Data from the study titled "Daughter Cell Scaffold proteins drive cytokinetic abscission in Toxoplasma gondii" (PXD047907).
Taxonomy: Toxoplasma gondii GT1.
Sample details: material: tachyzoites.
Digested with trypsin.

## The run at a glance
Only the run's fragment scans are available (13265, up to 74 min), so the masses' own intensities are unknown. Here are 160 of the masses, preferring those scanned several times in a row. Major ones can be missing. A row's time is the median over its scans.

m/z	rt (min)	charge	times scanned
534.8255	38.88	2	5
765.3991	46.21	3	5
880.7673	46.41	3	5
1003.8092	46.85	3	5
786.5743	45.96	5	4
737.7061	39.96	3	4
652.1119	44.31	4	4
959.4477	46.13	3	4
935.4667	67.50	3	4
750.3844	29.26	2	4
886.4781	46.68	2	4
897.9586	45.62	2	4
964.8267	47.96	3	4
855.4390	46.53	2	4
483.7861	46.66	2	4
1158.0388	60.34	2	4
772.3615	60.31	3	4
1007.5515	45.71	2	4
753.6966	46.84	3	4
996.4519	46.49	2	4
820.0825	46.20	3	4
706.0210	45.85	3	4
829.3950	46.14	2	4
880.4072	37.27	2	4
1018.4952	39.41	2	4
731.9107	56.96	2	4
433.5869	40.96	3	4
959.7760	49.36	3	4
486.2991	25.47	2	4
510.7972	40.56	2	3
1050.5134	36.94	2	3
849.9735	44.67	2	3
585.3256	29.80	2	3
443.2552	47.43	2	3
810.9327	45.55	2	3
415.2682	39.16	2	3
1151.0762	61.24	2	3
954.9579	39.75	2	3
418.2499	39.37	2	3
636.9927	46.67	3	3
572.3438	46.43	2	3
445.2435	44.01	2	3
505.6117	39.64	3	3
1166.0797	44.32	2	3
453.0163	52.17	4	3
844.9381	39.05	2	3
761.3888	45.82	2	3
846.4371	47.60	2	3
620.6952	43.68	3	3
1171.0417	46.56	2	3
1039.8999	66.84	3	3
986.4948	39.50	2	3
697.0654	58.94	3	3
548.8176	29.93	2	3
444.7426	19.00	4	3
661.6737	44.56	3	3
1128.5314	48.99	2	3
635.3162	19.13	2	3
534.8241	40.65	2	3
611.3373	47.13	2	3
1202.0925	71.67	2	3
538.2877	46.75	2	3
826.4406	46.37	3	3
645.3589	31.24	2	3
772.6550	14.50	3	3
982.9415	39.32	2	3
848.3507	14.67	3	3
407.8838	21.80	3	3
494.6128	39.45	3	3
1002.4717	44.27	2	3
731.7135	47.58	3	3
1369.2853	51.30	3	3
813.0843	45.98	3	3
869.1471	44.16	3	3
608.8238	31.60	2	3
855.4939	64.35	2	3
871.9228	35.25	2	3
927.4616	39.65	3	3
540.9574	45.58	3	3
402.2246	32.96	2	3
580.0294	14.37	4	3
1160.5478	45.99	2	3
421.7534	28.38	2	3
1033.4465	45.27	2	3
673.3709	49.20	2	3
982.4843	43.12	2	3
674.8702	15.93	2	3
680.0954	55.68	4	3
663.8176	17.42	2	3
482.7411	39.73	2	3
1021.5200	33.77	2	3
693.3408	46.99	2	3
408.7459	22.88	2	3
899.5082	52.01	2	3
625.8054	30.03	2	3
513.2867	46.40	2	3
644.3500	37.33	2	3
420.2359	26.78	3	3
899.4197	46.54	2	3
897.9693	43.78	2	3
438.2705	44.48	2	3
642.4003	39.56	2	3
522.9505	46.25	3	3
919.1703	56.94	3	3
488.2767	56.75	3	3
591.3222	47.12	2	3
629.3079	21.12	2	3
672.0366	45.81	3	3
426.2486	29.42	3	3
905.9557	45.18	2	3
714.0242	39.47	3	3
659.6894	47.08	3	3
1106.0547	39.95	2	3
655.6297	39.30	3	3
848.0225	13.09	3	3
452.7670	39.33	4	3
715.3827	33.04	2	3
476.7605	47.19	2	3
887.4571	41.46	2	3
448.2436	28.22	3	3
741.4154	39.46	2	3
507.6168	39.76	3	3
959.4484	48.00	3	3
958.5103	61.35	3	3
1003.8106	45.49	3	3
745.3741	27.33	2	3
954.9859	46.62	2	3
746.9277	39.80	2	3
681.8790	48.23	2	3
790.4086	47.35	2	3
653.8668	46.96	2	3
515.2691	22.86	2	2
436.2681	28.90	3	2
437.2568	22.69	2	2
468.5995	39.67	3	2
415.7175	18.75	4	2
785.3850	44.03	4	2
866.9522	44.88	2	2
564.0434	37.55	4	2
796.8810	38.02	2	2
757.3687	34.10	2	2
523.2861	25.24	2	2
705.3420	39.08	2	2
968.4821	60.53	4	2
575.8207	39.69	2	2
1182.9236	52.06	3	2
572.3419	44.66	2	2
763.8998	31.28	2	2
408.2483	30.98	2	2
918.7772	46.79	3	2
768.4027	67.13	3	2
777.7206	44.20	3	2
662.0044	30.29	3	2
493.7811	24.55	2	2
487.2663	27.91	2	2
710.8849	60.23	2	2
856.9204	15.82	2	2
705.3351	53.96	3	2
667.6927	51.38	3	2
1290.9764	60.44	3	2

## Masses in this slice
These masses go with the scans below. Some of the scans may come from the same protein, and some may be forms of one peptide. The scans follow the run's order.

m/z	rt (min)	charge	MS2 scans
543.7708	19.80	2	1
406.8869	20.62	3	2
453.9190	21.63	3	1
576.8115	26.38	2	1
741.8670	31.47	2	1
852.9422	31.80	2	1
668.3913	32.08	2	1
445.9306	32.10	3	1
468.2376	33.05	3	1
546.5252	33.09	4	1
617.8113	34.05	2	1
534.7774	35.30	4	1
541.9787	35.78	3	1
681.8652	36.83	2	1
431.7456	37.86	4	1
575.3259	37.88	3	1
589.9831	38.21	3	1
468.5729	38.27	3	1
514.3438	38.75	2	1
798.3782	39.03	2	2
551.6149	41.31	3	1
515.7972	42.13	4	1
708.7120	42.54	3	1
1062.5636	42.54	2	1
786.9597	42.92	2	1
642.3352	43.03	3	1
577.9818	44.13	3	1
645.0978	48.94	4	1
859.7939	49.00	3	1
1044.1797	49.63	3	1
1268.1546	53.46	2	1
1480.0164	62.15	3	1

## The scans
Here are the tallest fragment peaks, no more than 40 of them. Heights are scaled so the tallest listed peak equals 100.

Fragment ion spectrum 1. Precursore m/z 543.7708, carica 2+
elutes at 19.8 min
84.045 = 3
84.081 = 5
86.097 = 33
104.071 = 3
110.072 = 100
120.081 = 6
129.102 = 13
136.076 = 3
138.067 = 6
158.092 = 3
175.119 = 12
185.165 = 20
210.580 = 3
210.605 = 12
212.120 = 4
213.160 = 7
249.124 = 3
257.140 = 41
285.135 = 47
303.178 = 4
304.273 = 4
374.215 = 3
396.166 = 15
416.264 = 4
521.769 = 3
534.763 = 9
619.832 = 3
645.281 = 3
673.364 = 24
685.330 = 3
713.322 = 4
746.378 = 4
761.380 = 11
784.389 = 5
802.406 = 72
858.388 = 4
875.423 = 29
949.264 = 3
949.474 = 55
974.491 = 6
Peak assignments: H immonium at 110.072, y8+ at 802.406, y9+ at 949.474, b2+ at 285.135, a2+ at 257.140, L/I immonium at 86.097, y7+ at 673.364, b3-H2O+ at 396.166, y1+ at 175.119, precursor-H2O++ at 534.763, F immonium at 120.081, y8-H2O+ at 784.389, y3+ at 303.178, b6+ at 713.322, E-H2O immonium at 84.045, y4+ at 374.215, y1-NH3+ at 158.092, a6+ at 685.330
Likeliest peptide: HFEEGLAGAR
Match confidence: firm
Looks chimeric with: IVNSEEIQR (2+, m/z 544.29): b2+ at 213.160, y3+ at 416.264, y6+ at 761.380, y7+ at 875.423, y8+ at 974.491

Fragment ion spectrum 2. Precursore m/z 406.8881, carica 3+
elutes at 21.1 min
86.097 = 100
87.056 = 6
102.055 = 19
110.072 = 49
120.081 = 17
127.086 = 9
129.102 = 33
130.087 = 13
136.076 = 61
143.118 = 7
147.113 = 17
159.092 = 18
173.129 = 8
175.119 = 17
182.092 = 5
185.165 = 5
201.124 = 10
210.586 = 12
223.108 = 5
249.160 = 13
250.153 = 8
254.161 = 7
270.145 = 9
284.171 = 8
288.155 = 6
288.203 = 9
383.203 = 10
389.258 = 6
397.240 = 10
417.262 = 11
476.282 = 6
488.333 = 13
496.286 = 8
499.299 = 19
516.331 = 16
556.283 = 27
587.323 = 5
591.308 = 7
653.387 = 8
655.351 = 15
Peak assignments: L/I immonium at 86.097, Y immonium at 136.076, H immonium at 110.072, y1-H2O+ at 129.102, y5+ at 556.283, y1+ at 147.113, y6+ at 655.351, a2+ at 249.160, y1-NH3+ at 130.087, internal-SL at 201.124, internal-SSL-H2O at 270.145, y2+ at 284.171, internal-SL-CO at 173.129, internal-SSL at 288.155
Likeliest peptide: LYSSLVSGQHK
Match confidence: good

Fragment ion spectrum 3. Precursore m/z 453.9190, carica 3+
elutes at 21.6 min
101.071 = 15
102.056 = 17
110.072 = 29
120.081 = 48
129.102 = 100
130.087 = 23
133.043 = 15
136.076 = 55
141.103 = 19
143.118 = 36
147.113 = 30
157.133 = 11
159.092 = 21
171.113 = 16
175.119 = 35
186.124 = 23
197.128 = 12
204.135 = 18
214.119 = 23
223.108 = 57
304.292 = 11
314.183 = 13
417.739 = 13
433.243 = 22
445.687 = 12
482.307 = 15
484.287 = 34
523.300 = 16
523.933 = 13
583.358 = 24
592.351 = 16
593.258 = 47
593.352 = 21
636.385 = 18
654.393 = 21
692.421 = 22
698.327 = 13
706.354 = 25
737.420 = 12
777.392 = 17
Peak assignments: y1-H2O+ at 129.102, b5+ at 484.287, y1+ at 147.113, y6+ at 706.354, b6+ at 583.358, y2-H2O+ at 186.124, y1-NH3+ at 130.087, y4+ at 433.243, b7+ at 654.393, b7-H2O+ at 636.385, y2+ at 204.135, y7+ at 777.392, C(cam) immonium at 133.043, Q immonium at 101.071, b3+ at 314.183
Likeliest peptide: KNAVAVALC[+57.0215]TQGK
Match confidence: firm

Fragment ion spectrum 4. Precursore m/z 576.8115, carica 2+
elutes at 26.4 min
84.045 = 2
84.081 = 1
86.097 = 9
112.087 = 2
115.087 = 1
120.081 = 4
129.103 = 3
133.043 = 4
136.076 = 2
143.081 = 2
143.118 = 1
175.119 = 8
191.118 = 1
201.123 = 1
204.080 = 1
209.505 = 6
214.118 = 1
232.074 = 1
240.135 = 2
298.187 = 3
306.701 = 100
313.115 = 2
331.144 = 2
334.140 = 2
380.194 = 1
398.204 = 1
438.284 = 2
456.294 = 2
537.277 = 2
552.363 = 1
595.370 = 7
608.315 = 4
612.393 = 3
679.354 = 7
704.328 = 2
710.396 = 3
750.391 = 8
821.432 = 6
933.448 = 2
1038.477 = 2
Peak assignments: y5++ at 306.701, L/I immonium at 86.097, y1+ at 175.119, y5-NH3+ at 595.370, y5+ at 612.393, y5-NH3++ at 298.187, y6-NH3+ at 710.396, internal-PALR at 438.284, b3+ at 313.115, R-NH3 immonium at 112.087, a1+ at 84.045, internal-SI at 201.123
Likeliest peptide: [-17.0265]-QNSIDPALRR
Match confidence: good

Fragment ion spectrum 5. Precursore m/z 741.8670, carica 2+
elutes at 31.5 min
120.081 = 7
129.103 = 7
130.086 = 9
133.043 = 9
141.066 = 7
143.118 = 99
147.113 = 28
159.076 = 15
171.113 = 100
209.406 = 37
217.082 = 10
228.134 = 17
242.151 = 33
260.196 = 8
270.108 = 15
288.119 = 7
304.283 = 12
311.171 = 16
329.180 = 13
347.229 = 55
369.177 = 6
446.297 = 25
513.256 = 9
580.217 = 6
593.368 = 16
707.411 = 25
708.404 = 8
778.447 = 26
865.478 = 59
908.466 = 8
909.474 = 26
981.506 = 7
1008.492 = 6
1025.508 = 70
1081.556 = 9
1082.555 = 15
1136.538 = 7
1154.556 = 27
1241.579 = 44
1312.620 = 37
Peak assignments: b2+ at 171.113, a2+ at 143.118, y9+ at 1025.508, y8+ at 865.478, y3+ at 347.229, y11+ at 1241.579, y12+ at 1312.620, b3+ at 242.151, y1+ at 147.113, y10+ at 1154.556, y7+ at 778.447, y6+ at 707.411, y4+ at 446.297, y5+ at 593.368, b4-H2O+ at 311.171, internal-ASE-H2O at 270.108, internal-AS at 159.076, b4+ at 329.180, internal-SE at 217.082, C(cam) immonium at 133.043, y1-NH3+ at 130.086, y9++ at 513.256, y2+ at 260.196, internal-ASE at 288.119, y1-H2O+ at 129.103, y10-H2O+ at 1136.538, F immonium at 120.081, internal-AS-H2O at 141.066, y9-NH3+ at 1008.492
Likeliest peptide: AVASEC[+57.0215]SANFVSIK
Match confidence: firm

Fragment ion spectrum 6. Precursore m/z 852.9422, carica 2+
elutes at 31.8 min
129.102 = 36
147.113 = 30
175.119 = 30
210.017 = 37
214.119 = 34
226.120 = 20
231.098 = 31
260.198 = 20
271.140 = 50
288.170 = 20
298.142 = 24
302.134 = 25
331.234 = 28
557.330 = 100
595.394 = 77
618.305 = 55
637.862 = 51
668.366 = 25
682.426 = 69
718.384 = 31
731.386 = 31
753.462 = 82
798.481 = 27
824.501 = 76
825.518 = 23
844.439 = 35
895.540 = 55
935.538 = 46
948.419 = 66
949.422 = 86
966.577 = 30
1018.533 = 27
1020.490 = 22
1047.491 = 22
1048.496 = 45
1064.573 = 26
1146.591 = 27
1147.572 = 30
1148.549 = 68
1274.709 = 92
Peak assignments: y5+ at 557.330, y11+ at 1274.709, b10+ at 1148.549, y11++ at 637.862, b3+ at 271.140, y8+ at 935.538, y1-H2O+ at 129.102, precursor-NH3++ at 844.439, b2+ at 214.119, internal-PLEHLQ at 718.384, y1+ at 147.113, y3+ at 331.234, y7+ at 798.481, y9+ at 1064.573, y6-NH3+ at 668.366, internal-PEA at 298.142, b9+ at 1020.490, y2+ at 260.198
Likeliest peptide: VNGC[+57.0215]PLEHLQPEALK
Match confidence: firm

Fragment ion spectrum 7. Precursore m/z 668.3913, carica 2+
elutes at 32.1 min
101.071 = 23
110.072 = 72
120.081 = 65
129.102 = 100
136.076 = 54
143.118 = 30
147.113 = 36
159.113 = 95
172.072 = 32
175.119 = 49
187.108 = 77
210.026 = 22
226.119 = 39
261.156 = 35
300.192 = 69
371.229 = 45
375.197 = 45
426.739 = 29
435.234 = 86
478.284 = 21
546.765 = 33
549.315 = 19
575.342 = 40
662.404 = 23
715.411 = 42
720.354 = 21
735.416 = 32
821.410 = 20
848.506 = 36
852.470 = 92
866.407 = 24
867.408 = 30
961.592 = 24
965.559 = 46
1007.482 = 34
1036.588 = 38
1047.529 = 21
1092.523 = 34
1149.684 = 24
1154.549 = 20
Peak assignments: y1-H2O+ at 129.102, a2+ at 159.113, y7+ at 852.470, b2+ at 187.108, H immonium at 110.072, b3+ at 300.192, y8+ at 965.559, y3+ at 375.197, b4+ at 371.229, y6+ at 715.411, y10++ at 575.342, y9+ at 1036.588, y1+ at 147.113, b8+ at 848.506, y2+ at 261.156, b7+ at 735.416, y7++ at 426.739, b9+ at 961.592, y10+ at 1149.684
Likeliest peptide: SVLALHNLINNK
Match confidence: firm

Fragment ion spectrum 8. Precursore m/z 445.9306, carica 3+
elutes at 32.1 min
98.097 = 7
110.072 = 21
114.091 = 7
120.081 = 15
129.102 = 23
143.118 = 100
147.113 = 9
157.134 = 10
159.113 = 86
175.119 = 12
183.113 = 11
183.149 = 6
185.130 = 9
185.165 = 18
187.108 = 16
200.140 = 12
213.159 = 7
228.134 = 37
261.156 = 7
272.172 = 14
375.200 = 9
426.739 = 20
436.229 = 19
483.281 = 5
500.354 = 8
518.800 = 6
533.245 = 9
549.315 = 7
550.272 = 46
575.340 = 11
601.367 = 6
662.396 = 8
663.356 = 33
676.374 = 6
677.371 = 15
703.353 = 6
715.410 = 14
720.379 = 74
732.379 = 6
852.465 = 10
The same neutral mass as scan 7, at another charge and at about the same time. Recurring here: scan 7's b2+, y1+, y2+, y3+, y6+, y7+, y7++ and y10++.
Peak assignments: a2+ at 159.113, y1-H2O+ at 129.102, H immonium at 110.072, y7++ at 426.739, internal-ALHN at 436.229, b2+ at 187.108, y6+ at 715.410, y10++ at 575.340, y7+ at 852.465, y3+ at 375.200, y1+ at 147.113, y2+ at 261.156, y9++ at 518.800, y5+ at 601.367, y8++ at 483.281
Likeliest peptide: SVLALHNLINNK
Match confidence: firm

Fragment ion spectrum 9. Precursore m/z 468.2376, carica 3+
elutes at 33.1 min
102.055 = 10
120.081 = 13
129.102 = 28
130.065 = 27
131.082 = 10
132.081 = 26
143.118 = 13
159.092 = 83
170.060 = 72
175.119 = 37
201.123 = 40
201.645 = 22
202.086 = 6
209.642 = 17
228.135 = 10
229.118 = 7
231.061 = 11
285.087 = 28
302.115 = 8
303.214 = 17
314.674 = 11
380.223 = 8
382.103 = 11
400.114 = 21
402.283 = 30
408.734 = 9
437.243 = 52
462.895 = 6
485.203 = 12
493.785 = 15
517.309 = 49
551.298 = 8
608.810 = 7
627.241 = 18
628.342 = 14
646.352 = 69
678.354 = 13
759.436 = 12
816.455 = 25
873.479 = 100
Peak assignments: y8+ at 873.479, W immonium at 159.092, y5+ at 646.352, y8++ at 437.243, y4+ at 517.309, internal-DI-CO at 201.123, y1+ at 175.119, y3+ at 402.283, y7+ at 816.455, y3++ at 201.645, y2+ at 303.214, y9++ at 493.785, y5-H2O+ at 628.342, y6+ at 759.436, internal-DD at 231.061, y5-H2O++ at 314.674, E immonium at 102.055, internal-IGG at 228.135, y7++ at 408.734, y6++ at 380.223, b2+ at 302.115, y10++ at 551.298, y11++ at 608.810, internal-DI at 229.118
Likeliest peptide: WDDIGGLEDVKR
Match confidence: firm

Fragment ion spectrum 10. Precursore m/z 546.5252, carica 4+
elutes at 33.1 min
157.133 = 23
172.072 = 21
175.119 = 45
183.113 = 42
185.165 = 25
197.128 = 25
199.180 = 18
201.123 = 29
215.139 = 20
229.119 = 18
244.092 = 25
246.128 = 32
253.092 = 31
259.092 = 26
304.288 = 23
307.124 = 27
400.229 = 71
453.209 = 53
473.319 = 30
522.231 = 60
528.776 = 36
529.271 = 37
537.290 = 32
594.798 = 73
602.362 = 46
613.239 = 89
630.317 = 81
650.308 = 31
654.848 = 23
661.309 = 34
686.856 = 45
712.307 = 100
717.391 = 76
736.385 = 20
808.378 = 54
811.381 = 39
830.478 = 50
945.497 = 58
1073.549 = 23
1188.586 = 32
Peak assignments: b6+ at 712.307, b5+ at 613.239, y11++ at 630.317, y6+ at 717.391, y10++ at 594.798, y8+ at 945.497, b4+ at 453.209, y7+ at 830.478, y5+ at 602.362, y1+ at 175.119, y12++ at 686.856, internal-TV-H2O at 183.113, b7+ at 811.381, y9-NH3++ at 528.776, y10+ at 1188.586, y9++ at 537.290, b2+ at 253.092, y4+ at 473.319, internal-TV at 201.123, b5++ at 307.124, internal-DQ at 244.092, y9+ at 1073.549, y13++ at 736.385, internal-DL at 229.119
Likeliest peptide: HDTVC[+57.0215]VVLADQDLDEGKIR
Match confidence: firm

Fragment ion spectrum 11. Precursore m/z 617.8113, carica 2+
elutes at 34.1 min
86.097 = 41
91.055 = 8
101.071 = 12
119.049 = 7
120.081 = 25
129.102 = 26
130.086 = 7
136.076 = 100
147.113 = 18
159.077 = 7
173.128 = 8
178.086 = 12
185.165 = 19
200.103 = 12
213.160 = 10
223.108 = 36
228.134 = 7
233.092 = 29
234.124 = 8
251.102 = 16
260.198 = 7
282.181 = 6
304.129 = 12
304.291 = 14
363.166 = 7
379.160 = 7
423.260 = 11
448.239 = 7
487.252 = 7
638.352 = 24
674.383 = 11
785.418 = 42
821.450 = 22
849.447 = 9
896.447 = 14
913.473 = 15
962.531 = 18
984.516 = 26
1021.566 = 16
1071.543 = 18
Peak assignments: Y immonium at 136.076, y6+ at 785.418, L/I immonium at 86.097, a2+ at 223.108, b2-H2O+ at 233.092, y8+ at 984.516, y1-H2O+ at 129.102, F immonium at 120.081, y5+ at 638.352, y1+ at 147.113, y9+ at 1071.543, b2+ at 251.102, y7+ at 913.473, y7-NH3+ at 896.447, Q immonium at 101.071, internal-AQ at 200.103, b3-H2O+ at 304.129, y3+ at 423.260, y2+ at 260.198, internal-SA at 159.077, internal-SQY at 379.160, y1-NH3+ at 130.086, internal-QFS at 363.166, y7-H2O++ at 448.239
Likeliest peptide: YSAQFSQYIK
Match confidence: firm

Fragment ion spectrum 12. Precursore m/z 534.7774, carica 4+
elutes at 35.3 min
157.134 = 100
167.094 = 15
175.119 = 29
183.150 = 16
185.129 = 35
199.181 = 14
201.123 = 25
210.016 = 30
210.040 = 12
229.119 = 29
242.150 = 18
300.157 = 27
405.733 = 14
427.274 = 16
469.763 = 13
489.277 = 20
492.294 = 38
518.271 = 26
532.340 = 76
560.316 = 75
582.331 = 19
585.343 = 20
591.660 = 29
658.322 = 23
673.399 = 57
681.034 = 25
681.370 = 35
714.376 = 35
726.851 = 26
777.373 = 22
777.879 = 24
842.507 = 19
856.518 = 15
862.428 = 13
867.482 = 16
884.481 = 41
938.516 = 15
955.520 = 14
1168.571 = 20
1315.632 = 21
Peak assignments: a2+ at 157.134, y5+ at 560.316, y6+ at 673.399, b2+ at 185.129, y1+ at 175.119, internal-VE at 229.119, internal-VEA at 300.157, y10-H2O++ at 518.271, y13++ at 726.851, internal-VT at 201.123, y14++ isotope at 777.879, y12++ at 658.322, y14++ at 777.373, y12+ at 1315.632, y4+ at 489.277, y11+ at 1168.571, y8+ at 867.482, y9+ at 938.516, y7++ at 405.733, y9++ at 469.763, y16++ at 862.428
Likeliest peptide: AIVEAVTHFDDAGHLAQVSR
Match confidence: firm

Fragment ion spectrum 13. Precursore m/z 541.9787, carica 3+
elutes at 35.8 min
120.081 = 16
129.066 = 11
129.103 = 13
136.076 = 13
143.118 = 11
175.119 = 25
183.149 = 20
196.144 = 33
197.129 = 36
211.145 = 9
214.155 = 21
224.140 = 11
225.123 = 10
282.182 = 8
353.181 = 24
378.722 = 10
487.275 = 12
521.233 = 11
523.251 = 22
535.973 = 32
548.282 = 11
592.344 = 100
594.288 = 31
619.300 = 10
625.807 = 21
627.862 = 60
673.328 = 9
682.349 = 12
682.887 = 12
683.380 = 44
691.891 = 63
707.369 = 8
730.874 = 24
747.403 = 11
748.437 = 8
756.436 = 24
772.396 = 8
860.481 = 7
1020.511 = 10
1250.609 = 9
Peak assignments: y10++ at 592.344, y12++ at 691.891, y11++ at 627.862, y12-NH3++ at 683.380, precursor-H2O+++ at 535.973, y1+ at 175.119, b3-NH3+ at 353.181, a2+ at 214.155, internal-PL-CO at 183.149, y12-H2O++ at 682.887, y8++ at 487.275, b2-H2O+ at 224.140, b2-NH3+ at 225.123, y5-NH3+ at 673.328, internal-PL at 211.145, internal-APL at 282.182, y13++ at 748.437, y6-NH3+ at 772.396
Likeliest peptide: QIQAPLALVEETRR
Match confidence: good

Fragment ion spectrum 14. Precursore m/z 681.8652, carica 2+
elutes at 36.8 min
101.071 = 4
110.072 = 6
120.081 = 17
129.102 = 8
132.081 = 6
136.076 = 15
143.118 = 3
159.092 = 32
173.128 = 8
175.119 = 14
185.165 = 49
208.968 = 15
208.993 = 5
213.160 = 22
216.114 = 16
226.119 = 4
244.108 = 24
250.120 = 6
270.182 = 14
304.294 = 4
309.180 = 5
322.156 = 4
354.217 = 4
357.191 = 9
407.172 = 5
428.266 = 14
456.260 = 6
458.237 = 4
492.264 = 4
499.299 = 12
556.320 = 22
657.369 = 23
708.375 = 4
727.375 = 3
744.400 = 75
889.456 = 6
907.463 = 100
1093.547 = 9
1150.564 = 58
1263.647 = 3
Peak assignments: y8+ at 907.463, y7+ at 744.400, y10+ at 1150.564, a2+ at 185.165, W immonium at 159.092, internal-GW at 244.108, y6+ at 657.369, y5+ at 556.320, b2+ at 213.160, internal-GW-CO at 216.114, Y immonium at 136.076, a4+ at 428.266, y1+ at 175.119, b3+ at 270.182, y4+ at 499.299, internal-LGW at 357.191, y9+ at 1093.547, y8-H2O+ at 889.456, b4+ at 456.260, internal-GWY at 407.172, Q immonium at 101.071, internal-PQ at 226.119, y7-NH3+ at 727.375, y11+ at 1263.647
Likeliest peptide: VLGWYSTGPQVR
Match confidence: firm

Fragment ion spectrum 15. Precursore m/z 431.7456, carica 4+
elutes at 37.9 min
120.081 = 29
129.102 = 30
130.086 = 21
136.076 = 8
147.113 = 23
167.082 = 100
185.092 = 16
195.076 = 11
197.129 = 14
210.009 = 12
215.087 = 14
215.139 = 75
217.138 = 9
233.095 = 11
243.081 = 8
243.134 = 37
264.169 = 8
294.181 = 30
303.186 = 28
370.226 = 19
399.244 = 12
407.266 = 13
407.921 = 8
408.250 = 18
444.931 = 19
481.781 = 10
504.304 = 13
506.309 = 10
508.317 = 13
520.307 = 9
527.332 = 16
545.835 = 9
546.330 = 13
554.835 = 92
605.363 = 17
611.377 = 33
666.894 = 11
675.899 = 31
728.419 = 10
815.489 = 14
Peak assignments: y9++ at 554.835, internal-TL at 215.139, internal-IE at 243.134, y10++ at 611.377, y11++ at 675.899, y1-H2O+ at 129.102, y2+ at 294.181, F immonium at 120.081, y5++ at 303.186, y1+ at 147.113, y1-NH3+ at 130.086, y9+++ at 370.226, y5+ at 605.363, internal-TL-H2O at 197.129, y4+ at 508.317, y3+ at 407.266, internal-PLRH at 504.304, a2+ at 233.095, y11-H2O++ at 666.894, y8++ at 506.309, y9-H2O++ at 545.835, y10+++ at 407.921, b2-H2O+ at 243.081
Likeliest peptide: EMIELPLRHPTLFK
Match confidence: firm

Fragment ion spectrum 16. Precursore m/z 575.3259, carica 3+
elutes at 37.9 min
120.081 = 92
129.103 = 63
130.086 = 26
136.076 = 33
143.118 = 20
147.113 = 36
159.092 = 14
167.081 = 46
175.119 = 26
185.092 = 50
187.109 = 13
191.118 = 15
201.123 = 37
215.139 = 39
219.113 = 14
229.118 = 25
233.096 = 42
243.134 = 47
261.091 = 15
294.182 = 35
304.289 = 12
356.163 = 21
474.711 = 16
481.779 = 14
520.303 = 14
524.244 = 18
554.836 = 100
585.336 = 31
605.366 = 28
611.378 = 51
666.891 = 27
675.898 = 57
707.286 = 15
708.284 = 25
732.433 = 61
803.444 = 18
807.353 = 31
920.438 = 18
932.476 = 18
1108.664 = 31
Same neutral mass as scan 15, in a different charge state and at about the same time. The peaks in common include scan 15's y1+, y2+, y5+, y9++, y10++ and y11++.
Peak assignments: y9++ at 554.836, F immonium at 120.081, y1-H2O+ at 129.103, y11++ at 675.898, y10++ at 611.378, internal-IE at 243.134, a2+ at 233.096, internal-TL at 215.139, y1+ at 147.113, y2+ at 294.182, y9+ at 1108.664, y5+ at 605.366, y11-H2O++ at 666.891, y1-NH3+ at 130.086, b3-H2O+ at 356.163, b2+ at 261.091
Likeliest peptide: EMIELPLRHPTLFK
Match confidence: firm

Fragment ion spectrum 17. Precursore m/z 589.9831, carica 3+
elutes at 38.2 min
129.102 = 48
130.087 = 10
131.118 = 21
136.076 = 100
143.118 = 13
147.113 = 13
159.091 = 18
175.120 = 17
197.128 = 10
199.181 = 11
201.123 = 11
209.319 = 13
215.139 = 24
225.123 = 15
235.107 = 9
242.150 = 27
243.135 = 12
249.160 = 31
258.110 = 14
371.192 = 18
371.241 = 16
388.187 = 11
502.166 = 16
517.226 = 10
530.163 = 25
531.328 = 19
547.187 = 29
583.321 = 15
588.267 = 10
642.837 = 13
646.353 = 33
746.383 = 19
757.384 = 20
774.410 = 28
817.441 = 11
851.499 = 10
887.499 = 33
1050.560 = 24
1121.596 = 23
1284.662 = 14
Peak assignments: Y immonium at 136.076, y1-H2O+ at 129.102, y8+ at 887.499, y6+ at 646.353, y7+ at 774.410, b2+ at 242.150, y9+ at 1050.560, internal-EI-CO at 215.139, y10+ at 1121.596, y7-NH3+ at 757.384, y5+ at 531.328, b3+ at 371.192, y3-H2O+ at 371.241, b2-NH3+ at 225.123, y11+ at 1284.662, internal-QE at 258.110, y11++ at 642.837, y1+ at 147.113, internal-EI at 243.135, y1-NH3+ at 130.087, internal-YA at 235.107
Likeliest peptide: IQEIYAYLQDAANKK
Match confidence: firm

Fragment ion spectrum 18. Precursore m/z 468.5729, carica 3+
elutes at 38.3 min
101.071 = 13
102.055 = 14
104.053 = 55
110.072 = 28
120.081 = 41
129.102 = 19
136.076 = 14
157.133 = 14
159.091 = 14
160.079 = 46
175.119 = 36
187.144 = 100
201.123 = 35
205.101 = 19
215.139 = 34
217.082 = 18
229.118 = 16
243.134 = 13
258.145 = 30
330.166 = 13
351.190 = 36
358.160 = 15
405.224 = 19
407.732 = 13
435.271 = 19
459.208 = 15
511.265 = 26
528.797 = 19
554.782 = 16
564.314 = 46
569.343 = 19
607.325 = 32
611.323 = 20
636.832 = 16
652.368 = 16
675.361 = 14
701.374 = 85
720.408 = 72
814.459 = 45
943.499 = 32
Peak assignments: y5+ at 701.374, M immonium at 104.053, y4+ at 564.314, y6+ at 814.459, F immonium at 120.081, y5++ at 351.190, y1+ at 175.119, internal-DL-CO at 201.123, internal-LE-CO at 215.139, y7+ at 943.499, H immonium at 110.072, a2+ at 205.101, y3+ at 435.271, y8++ at 528.797, internal-TD at 217.082, internal-DL at 229.118, y10++ at 636.832, internal-DLE at 358.160, internal-TDLE at 459.208, E immonium at 102.055, y6++ at 407.732, internal-TDL at 330.166, internal-LE at 243.134
Likeliest peptide: MTDLEIHEIFR
Match confidence: firm

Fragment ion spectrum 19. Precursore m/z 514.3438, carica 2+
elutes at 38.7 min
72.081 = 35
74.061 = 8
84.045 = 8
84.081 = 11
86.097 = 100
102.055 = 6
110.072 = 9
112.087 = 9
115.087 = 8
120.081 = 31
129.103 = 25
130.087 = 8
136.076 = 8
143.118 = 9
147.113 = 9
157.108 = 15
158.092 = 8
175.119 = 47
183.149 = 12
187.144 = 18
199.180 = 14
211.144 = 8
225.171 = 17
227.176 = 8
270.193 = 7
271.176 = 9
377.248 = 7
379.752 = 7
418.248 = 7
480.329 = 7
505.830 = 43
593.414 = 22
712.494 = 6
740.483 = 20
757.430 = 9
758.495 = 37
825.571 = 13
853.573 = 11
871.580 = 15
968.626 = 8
Peak assignments: L/I immonium at 86.097, y1+ at 175.119, precursor-NH3++ at 505.830, y6+ at 758.495, F immonium at 120.081, b5+ at 593.414, b6+ at 740.483, y1-H2O+ at 157.108, y7+ at 871.580, internal-LI-CO at 199.180, a7+ at 825.571, internal-LP-CO at 183.149, b7+ at 853.573, R-NH3 immonium at 112.087, y2-NH3+ at 271.176, internal-LI at 227.176, y1-NH3+ at 158.092, internal-LP at 211.144, b4+ at 480.329, y3-NH3+ at 418.248, y6++ at 379.752, b2+ at 270.193
Likeliest peptide: RLPLIFLR
Match confidence: firm

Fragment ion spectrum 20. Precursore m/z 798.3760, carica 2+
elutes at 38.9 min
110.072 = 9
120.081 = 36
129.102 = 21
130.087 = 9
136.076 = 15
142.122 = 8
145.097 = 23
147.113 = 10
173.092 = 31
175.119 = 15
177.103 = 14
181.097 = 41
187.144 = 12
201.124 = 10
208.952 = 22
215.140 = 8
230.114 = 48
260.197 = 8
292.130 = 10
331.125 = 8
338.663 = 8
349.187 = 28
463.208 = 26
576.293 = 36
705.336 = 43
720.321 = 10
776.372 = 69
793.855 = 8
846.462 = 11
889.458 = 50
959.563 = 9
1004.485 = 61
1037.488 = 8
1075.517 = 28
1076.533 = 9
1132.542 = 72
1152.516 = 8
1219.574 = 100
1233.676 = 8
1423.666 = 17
Peak assignments: y11+ at 1219.574, y10+ at 1132.542, y6+ at 776.372, y8+ at 1004.485, y7+ at 889.458, b3+ at 230.114, y5+ at 705.336, F immonium at 120.081, y4+ at 576.293, b2+ at 173.092, y9+ at 1075.517, y3+ at 463.208, a2+ at 145.097, y13+ at 1423.666, y1+ at 175.119, internal-GFS at 292.130, internal-SGAD at 331.125
Likeliest peptide: TAGFSGADLAELC[+57.0215]QR
Match confidence: firm

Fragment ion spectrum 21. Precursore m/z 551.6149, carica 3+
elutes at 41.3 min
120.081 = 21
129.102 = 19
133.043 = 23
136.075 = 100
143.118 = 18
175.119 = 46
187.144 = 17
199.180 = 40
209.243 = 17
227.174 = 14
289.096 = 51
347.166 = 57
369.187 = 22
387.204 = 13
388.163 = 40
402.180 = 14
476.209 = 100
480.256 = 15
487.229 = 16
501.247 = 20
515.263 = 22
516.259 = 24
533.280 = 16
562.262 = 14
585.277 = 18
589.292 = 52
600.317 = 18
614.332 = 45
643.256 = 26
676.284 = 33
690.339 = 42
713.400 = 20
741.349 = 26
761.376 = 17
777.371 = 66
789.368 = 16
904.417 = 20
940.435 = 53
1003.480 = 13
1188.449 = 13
Peak assignments: Y immonium at 136.075, y4+ at 476.209, y7+ at 777.371, y3+ at 347.166, y8+ at 940.435, y5+ at 589.292, internal-C[+57.0215]Q at 289.096, y1+ at 175.119, b5+ at 614.332, y6+ at 690.339, internal-C[+57.0215]QV at 388.163, a2+ at 199.180, C(cam) immonium at 133.043, b4+ at 515.263, b6+ at 713.400, internal-IC[+57.0215]QV at 501.247, y13-H2O++ at 761.376, internal-C[+57.0215]QVV at 487.229, internal-IC[+57.0215]Q at 402.180, b2+ at 227.174, b3+ at 387.204
Likeliest peptide: IIC[+57.0215]QVVYSTIEGDR
Match confidence: firm

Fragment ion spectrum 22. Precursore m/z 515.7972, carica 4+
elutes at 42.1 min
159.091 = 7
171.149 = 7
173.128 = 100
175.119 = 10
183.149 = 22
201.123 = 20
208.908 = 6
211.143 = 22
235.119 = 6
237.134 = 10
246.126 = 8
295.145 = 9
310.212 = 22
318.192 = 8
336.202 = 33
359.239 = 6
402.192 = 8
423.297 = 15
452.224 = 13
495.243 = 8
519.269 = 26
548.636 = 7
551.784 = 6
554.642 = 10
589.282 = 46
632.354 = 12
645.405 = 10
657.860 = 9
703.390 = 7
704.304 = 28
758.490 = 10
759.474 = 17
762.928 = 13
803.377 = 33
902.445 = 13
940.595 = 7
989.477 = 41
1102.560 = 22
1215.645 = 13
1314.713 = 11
Peak assignments: a2+ at 173.128, y4+ at 589.282, y8+ at 989.477, y6+ at 803.377, internal-VVH at 336.202, y5+ at 704.304, internal-PIV at 310.212, y9+ at 1102.560, internal-PI-CO at 183.149, internal-PI at 211.143, b2+ at 201.123, internal-PIVL at 423.297, y7+ at 902.445, y3+ at 452.224, y13++ at 762.928, y10+ at 1215.645, y11+ at 1314.713, y1+ at 175.119, internal-VH at 237.134, y14+++ at 554.642, y4++ at 295.145, y11++ at 657.860, y6++ at 402.192, y8++ at 495.243, b9-H2O+ at 940.595, y9++ at 551.784, internal-HP at 235.119
Likeliest peptide: TVVVHPIVLLSVVDHYNR
Match confidence: firm

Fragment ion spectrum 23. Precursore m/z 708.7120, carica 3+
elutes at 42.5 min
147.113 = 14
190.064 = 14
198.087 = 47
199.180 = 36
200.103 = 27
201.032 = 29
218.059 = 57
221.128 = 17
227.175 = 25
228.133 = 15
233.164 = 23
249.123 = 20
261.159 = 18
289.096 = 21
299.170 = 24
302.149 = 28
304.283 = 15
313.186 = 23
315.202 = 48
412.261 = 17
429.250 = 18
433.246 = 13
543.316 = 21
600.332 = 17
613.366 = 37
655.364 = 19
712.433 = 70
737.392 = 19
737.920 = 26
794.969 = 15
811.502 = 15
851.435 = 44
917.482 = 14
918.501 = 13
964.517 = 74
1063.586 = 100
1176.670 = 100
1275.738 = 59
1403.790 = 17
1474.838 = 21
Peak assignments: y7+ at 712.433, y3+ at 315.202, y6+ at 613.366, a2+ at 199.180, b2+ at 227.175, internal-AIN at 299.170, b6+ at 655.364, y8+ at 811.502, y1+ at 147.113
Likeliest peptide: LIVEEAINDDNSVVALNPAK
Match confidence: good

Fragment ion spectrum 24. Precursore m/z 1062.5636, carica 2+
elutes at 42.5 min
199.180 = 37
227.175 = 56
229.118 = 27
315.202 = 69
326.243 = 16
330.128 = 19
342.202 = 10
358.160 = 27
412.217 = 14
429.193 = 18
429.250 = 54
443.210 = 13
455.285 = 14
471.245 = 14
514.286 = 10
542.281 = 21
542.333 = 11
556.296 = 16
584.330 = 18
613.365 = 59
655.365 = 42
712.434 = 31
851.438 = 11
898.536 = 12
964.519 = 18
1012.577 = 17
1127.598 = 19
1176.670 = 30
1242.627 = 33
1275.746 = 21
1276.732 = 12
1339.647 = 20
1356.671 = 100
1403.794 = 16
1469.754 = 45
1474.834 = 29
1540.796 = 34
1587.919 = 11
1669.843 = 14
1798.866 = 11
The same neutral mass as scan 23, at another charge and at about the same time. Shared peaks include that scan's b2+, b6+, y3+, y6+ and y7+.
Peak assignments: y13+ at 1356.671, y3+ at 315.202, y6+ at 613.365, b2+ at 227.175, y4+ at 429.250, y14+ at 1469.754, b6+ at 655.365, a2+ at 199.180, y15+ at 1540.796, y12+ at 1242.627, y7+ at 712.434, internal-VEE at 358.160, internal-VE at 229.118, y13-NH3+ at 1339.647, y11+ at 1127.598, internal-EEA at 330.128, b5+ at 584.330, y10+ at 1012.577, b3+ at 326.243, y16+ at 1669.843, b4+ at 455.285, internal-IVEE at 471.245, y4-NH3+ at 412.217, internal-EEAI at 443.210, y9+ at 898.536, y17+ at 1798.866, y5+ at 542.333, internal-IVE at 342.202
Likeliest peptide: LIVEEAINDDNSVVALNPAK
Match confidence: firm

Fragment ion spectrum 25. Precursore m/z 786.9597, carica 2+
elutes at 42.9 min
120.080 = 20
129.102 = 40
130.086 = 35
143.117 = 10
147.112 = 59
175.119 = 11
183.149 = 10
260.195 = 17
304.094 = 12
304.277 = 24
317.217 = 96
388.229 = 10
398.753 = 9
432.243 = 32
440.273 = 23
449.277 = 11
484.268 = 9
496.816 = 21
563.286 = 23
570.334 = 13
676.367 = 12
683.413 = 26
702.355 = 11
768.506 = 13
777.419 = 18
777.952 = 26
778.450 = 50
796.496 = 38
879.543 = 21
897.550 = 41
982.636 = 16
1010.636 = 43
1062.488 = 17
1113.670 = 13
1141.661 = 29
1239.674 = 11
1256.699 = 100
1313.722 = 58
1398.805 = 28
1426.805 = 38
Peak assignments: b11+ at 1256.699, y3+ at 317.217, y1+ at 147.112, b12+ at 1313.722, precursor-NH3++ at 778.450, b9+ at 1010.636, b8+ at 897.550, y1-H2O+ at 129.102, b13+ at 1426.805, b7+ at 796.496, y1-NH3+ at 130.086, y4+ at 432.243, b10+ at 1141.661, y13-H2O+ at 1398.805, b6+ at 683.413, precursor-H2O++ at 777.952, y5+ at 563.286, b8-H2O++ at 440.273, b9-H2O++ at 496.816, b8-H2O+ at 879.543, y7+ at 777.419, y2+ at 260.195, a9+ at 982.636, b5+ at 570.334, a7+ at 768.506, internal-MDG at 304.094, y6+ at 676.367, b8++ at 449.277, b11-NH3+ at 1239.674, b7++ at 398.753
Likeliest peptide: RVVSQLLTLMDGLK
Match confidence: firm

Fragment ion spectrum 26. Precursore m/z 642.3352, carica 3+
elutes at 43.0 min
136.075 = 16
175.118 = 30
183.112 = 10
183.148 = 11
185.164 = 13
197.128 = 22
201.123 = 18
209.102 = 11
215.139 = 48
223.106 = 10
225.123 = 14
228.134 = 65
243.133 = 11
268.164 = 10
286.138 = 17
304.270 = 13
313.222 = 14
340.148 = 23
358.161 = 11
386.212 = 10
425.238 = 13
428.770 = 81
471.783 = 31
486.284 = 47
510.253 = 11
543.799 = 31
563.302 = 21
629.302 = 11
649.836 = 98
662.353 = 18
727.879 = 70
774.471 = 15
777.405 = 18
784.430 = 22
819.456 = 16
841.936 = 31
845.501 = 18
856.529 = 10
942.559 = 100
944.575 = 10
Peak assignments: y11++ at 649.836, y7++ at 428.770, y13++ at 727.879, a2+ at 215.139, y8++ at 486.284, y9++ at 543.799, y15++ at 841.936, y1+ at 175.118, b3-H2O+ at 340.148, y14++ at 784.430, internal-VP at 197.128, internal-DIG at 286.138, b2-H2O+ at 225.123, b5-H2O+ at 510.253, b2+ at 243.133, b3+ at 358.161, y7+ at 856.529
Likeliest peptide: EIDIGVPDDN[+0.9840]GRLEILR
Match confidence: firm

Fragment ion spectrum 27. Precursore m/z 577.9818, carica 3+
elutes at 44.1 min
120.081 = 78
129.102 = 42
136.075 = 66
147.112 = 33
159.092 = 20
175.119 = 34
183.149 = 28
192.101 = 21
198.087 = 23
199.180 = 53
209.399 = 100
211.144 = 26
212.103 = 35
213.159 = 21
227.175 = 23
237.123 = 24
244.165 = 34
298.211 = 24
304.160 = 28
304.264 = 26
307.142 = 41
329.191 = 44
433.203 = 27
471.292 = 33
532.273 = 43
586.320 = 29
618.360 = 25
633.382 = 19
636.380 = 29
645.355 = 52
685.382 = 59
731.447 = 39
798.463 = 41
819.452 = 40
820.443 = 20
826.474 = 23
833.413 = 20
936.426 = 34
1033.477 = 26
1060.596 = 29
Peak assignments: Y immonium at 136.075, y6+ at 685.382, y1-H2O+ at 129.102, y7+ at 798.463, y2+ at 244.165, y1+ at 147.112, y4+ at 471.292, y5+ at 586.320, y9+ at 1060.596, a2+ at 237.123
Likeliest peptide: YTPNPVYVIVDINPK
Match confidence: firm

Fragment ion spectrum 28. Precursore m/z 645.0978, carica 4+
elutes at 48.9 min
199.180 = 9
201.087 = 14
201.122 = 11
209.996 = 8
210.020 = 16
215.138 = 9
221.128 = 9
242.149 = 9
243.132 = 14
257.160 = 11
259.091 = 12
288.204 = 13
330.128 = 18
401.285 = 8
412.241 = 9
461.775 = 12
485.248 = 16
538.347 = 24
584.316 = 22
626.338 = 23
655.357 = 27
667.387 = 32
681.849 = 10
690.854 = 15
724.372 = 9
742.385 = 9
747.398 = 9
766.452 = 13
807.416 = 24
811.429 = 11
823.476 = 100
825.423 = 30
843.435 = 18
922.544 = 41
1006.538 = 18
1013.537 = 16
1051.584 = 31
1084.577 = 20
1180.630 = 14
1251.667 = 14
Peak assignments: y7+ at 823.476, y8+ at 922.544, y5+ at 667.387, y9+ at 1051.584, b8-H2O+ at 825.423, b6+ at 655.357, y4+ at 538.347, y11++ at 626.338, b5+ at 584.316, b11+ at 1084.577, b8+ at 843.435, internal-EAE at 330.128, b10+ at 1013.537, b4+ at 485.248, y12++ at 690.854, internal-EA at 201.087, y10+ at 1180.630, y11+ at 1251.667, internal-LE at 243.132, y2+ at 288.204, y6+ at 766.452, y8++ at 461.775, internal-EE at 259.091, y15++ at 811.429, y12-H2O++ at 681.849, internal-TI at 215.138, internal-IGA at 242.149, y13++ at 747.398, y7++ at 412.241, b7-H2O+ at 724.372, a2+ at 221.128, b7+ at 742.385, y3+ at 401.285
Likeliest peptide: TFVHVASTIGALEAEEVGVEHLLR
Match confidence: firm

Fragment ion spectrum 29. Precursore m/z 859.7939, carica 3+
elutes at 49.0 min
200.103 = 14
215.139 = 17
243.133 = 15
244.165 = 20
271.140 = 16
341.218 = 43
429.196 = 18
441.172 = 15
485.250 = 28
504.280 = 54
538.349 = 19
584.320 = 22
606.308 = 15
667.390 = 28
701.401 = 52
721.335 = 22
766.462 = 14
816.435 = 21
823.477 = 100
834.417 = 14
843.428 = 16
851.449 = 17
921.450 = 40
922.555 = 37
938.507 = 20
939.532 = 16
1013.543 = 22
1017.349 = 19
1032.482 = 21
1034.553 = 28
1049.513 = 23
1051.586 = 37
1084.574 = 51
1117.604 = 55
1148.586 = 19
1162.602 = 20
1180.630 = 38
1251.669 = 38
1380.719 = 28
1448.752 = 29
Same neutral mass as scan 28, in a different charge state and at about the same time. Shared peaks include that scan's y4+, y5+, y6+, y7+, y8+, y9+, y10+ and y11+.
Peak assignments: y7+ at 823.477, b11+ at 1084.574, y11+ at 1251.669, y10+ at 1180.630, y9+ at 1051.586, y8+ at 922.555, y12+ at 1380.719, y9-NH3+ at 1034.553, b4+ at 485.250, y5+ at 667.390, b5+ at 584.320, b10+ at 1013.543, y10-H2O+ at 1162.602, b9-H2O+ at 938.507, y4+ at 538.349, internal-AEEV at 429.196, internal-TI at 215.139, b8+ at 843.428, b4++ at 243.133, y6+ at 766.462
Likeliest peptide: TFVHVASTIGALEAEEVGVEHLLR
Match confidence: firm

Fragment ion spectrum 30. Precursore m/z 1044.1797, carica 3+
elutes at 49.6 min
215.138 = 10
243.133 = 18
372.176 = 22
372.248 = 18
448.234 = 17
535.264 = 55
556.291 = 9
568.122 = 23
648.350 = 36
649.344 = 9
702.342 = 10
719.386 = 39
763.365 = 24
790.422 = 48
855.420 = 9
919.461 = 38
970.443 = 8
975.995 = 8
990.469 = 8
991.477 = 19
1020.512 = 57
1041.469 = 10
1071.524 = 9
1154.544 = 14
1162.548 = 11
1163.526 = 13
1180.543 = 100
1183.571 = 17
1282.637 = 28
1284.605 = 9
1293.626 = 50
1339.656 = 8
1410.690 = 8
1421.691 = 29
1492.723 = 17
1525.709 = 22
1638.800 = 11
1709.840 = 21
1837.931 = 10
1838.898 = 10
Peak assignments: y10+ at 1180.543, y9+ at 1020.512, y4+ at 535.264, y11+ at 1293.626, y7+ at 790.422, y6+ at 719.386, y8+ at 919.461, y5+ at 648.350, y12+ at 1421.691, b12+ at 1282.637, b15++ at 763.365, b3+ at 372.176, b15+ at 1525.709, b17+ at 1709.840, b2+ at 243.133, b11+ at 1183.571, y3+ at 448.234, y13+ at 1492.723, y10-NH3+ at 1163.526, y10-H2O+ at 1162.548, b16+ at 1638.800, a2+ at 215.138, y12-H2O++ at 702.342, b17++ at 855.420, b5+ at 556.291, b13+ at 1339.656, b19++ at 975.995, b14+ at 1410.690
Likeliest peptide: LEELAANTHGFVGADLAQLC[+57.0215]TEAALSC[+57.0215]IR
Match confidence: firm

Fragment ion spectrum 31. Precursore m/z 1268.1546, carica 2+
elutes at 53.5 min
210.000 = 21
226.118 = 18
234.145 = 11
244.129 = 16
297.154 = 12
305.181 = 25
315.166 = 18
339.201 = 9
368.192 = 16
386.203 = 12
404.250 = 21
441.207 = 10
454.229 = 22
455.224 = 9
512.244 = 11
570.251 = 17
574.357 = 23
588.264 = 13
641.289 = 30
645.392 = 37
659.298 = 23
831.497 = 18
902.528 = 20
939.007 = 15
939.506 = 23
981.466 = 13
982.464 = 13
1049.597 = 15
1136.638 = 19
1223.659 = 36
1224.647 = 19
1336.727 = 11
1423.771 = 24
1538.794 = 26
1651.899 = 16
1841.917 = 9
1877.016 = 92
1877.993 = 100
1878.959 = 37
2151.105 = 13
Peak assignments: y19+ at 1877.016, y7+ at 645.392, y13+ at 1223.659, b8-H2O+ at 641.289, y16+ at 1538.794, y3+ at 305.181, y15+ at 1423.771, y19++ isotope at 939.506, y6+ at 574.357, b8+ at 659.298, internal-PQLD at 454.229, y4+ at 404.250, y10+ at 902.528, y12+ at 1136.638, y9+ at 831.497, b3-H2O+ at 226.118, b4+ at 315.166, y17+ at 1651.899, b5-H2O+ at 368.192, b3+ at 244.129, y19++ at 939.007, y11+ at 1049.597, b4-H2O+ at 297.154, b5+ at 386.203, y2+ at 234.145, b7-H2O+ at 512.244, b6-H2O+ at 455.224, internal-PQL at 339.201
Likeliest peptide: TAAAASGEPQLDSLSSFASVAGLVASK
Match confidence: firm

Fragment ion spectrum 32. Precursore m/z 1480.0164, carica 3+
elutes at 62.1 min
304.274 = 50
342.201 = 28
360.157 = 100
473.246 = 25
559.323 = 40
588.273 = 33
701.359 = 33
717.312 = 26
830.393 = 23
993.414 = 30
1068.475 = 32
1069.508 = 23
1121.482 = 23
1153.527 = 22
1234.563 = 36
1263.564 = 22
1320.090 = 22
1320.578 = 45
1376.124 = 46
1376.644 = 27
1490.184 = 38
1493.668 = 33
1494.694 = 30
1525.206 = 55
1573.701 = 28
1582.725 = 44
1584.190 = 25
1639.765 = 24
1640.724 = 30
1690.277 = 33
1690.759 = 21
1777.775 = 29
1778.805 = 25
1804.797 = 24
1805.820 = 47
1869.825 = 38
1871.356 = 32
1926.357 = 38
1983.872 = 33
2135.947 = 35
Peak assignments: b3+ at 360.157, y27++ at 1525.206, y24++ at 1376.124, y28++ at 1582.725, y5+ at 559.323, y10+ at 1234.563, y18+ at 2135.947, b5+ at 588.273, b6+ at 701.359, b18-H2O+ at 1983.872, y13+ at 1493.668, y18++ at 1068.475, y14+ at 1640.724, y8+ at 993.414, y15+ at 1777.775, y28-H2O++ at 1573.701, internal-DLI at 342.201, b4+ at 473.246, y32++ at 1804.797, y9+ at 1121.482, b7+ at 830.393, y20++ at 1153.527
Likeliest peptide: MDLIDLEDDTIDAQVLNSMAVTQEHFTSALQC[+57.0215]C[+57.0215]NPSSLR
Match confidence: good

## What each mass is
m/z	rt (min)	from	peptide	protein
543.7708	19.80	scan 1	HFEEGLAGAR	Cell division protein CDC48CY (A0A125YX44)
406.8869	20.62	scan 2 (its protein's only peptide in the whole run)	LYSSLVSGQHK	Protease inhibitor PI1 (S7WHL0) (rests on one peptide)
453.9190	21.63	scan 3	KNAVAVALC[+57.0215]TQGK	Ribosomal protein RPS16 (S7UY71)
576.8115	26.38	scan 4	[-17.0265]-QNSIDPALRR	Cell division protein CDC48CY (A0A125YX44)
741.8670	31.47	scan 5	AVASEC[+57.0215]SANFVSIK	Cell division protein CDC48CY (A0A125YX44)
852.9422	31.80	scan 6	VNGC[+57.0215]PLEHLQPEALK	Ribosomal protein RPS16 (S7UY71)
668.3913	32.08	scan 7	SVLALHNLINNK	Mov34/MPN/PAD-1 family protein (A0A125YH11)
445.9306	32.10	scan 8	SVLALHNLINNK	Mov34/MPN/PAD-1 family protein (A0A125YH11)
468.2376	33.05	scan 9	WDDIGGLEDVKR	Cell division protein CDC48CY (A0A125YX44)
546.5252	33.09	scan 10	HDTVC[+57.0215]VVLADQDLDEGKIR	Cell division protein CDC48CY (A0A125YX44)
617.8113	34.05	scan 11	YSAQFSQYIK	Ribosomal protein RPL5 (A0A125YYH7)
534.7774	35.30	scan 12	AIVEAVTHFDDAGHLAQVSR	pyridoxal 5'-phosphate synthase (glutamine hydrolyzing) (S7UQ24)
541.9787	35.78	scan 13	QIQAPLALVEETRR	pyridoxal 5'-phosphate synthase (glutamine hydrolyzing) (S7UQ24)
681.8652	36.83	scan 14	VLGWYSTGPQVR	Mov34/MPN/PAD-1 family protein (A0A125YH11)
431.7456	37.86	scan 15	EMIELPLRHPTLFK	Cell division protein CDC48CY (A0A125YX44)
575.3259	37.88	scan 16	EMIELPLRHPTLFK	Cell division protein CDC48CY (A0A125YX44)
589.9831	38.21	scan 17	IQEIYAYLQDAANKK	Mov34/MPN/PAD-1 family protein (A0A125YH11)
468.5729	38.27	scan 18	MTDLEIHEIFR	Mov34/MPN/PAD-1 family protein (A0A125YH11)
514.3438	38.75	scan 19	RLPLIFLR	LSM3, U6 small nuclear RNA associated isoform 2 family protein (A0A125YZE5)
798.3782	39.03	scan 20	TAGFSGADLAELC[+57.0215]QR	Cell division protein CDC48CY (A0A125YX44)
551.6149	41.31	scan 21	IIC[+57.0215]QVVYSTIEGDR	Ribosomal protein RPL5 (A0A125YYH7)
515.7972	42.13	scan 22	TVVVHPIVLLSVVDHYNR	Mov34/MPN/PAD-1 family protein (A0A125YH11)
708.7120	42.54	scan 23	LIVEEAINDDNSVVALNPAK	Cell division protein CDC48CY (A0A125YX44)
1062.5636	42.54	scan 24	LIVEEAINDDNSVVALNPAK	Cell division protein CDC48CY (A0A125YX44)
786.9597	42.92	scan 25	RVVSQLLTLMDGLK	Cell division protein CDC48CY (A0A125YX44)
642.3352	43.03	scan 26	EIDIGVPDDN[+0.9840]GRLEILR	Cell division protein CDC48CY (A0A125YX44)
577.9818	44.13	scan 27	YTPNPVYVIVDINPK	Mov34/MPN/PAD-1 family protein (A0A125YH11)
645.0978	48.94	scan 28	TFVHVASTIGALEAEEVGVEHLLR	Mov34/MPN/PAD-1 family protein (A0A125YH11)
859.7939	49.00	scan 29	TFVHVASTIGALEAEEVGVEHLLR	Mov34/MPN/PAD-1 family protein (A0A125YH11)
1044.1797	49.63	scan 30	LEELAANTHGFVGADLAQLC[+57.0215]TEAALSC[+57.0215]IR	Cell division protein CDC48CY (A0A125YX44)
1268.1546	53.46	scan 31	TAAAASGEPQLDSLSSFASVAGLVASK	Mov34/MPN/PAD-1 family protein (A0A125YH11)
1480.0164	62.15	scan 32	MDLIDLEDDTIDAQVLNSMAVTQEHFTSALQC[+57.0215]C[+57.0215]NPSSLR	Cell division protein CDC48CY (A0A125YX44)

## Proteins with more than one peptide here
- Scans 1, 4, 5, 9, 10, 15, 16, 20, 23, 24, 25, 26, 30 and 32: 12 peptides of Cell division protein CDC48CY (TGGT1_273090, A0A125YX44). These scans cover residues 28-47, 67-85, 224-237, 329-342, 356-365, 372-388, 402-430, 433-471, 482-493, 536-549, 685-699 and 742-751 of its 811 residues.
- Scans 3 and 6: 2 peptides of Ribosomal protein RPS16 (TGGT1_263040, S7UY71). These scans cover residues 82-94 and 99-113 of its 211 residues.
- Scans 7, 8, 14, 17, 18, 22, 27, 28, 29 and 31: 8 peptides of Mov34/MPN/PAD-1 family protein (TGGT1_269250, A0A125YH11). These scans cover residues 8-52, 117-139, 141-155, 179-202, 230-244 and 293-304 of its 343 residues.
- Scans 11 and 21: 2 peptides of Ribosomal protein RPL5 (TGGT1_320050, A0A125YYH7). These scans cover residues 60-73 and 222-231 of its 310 residues.
- Scans 12 and 13: 2 peptides of pyridoxal 5'-phosphate synthase (glutamine hydrolyzing) (TGGT1_237140, S7UQ24). These scans cover residues 197-210 and 259-278 of its 307 residues.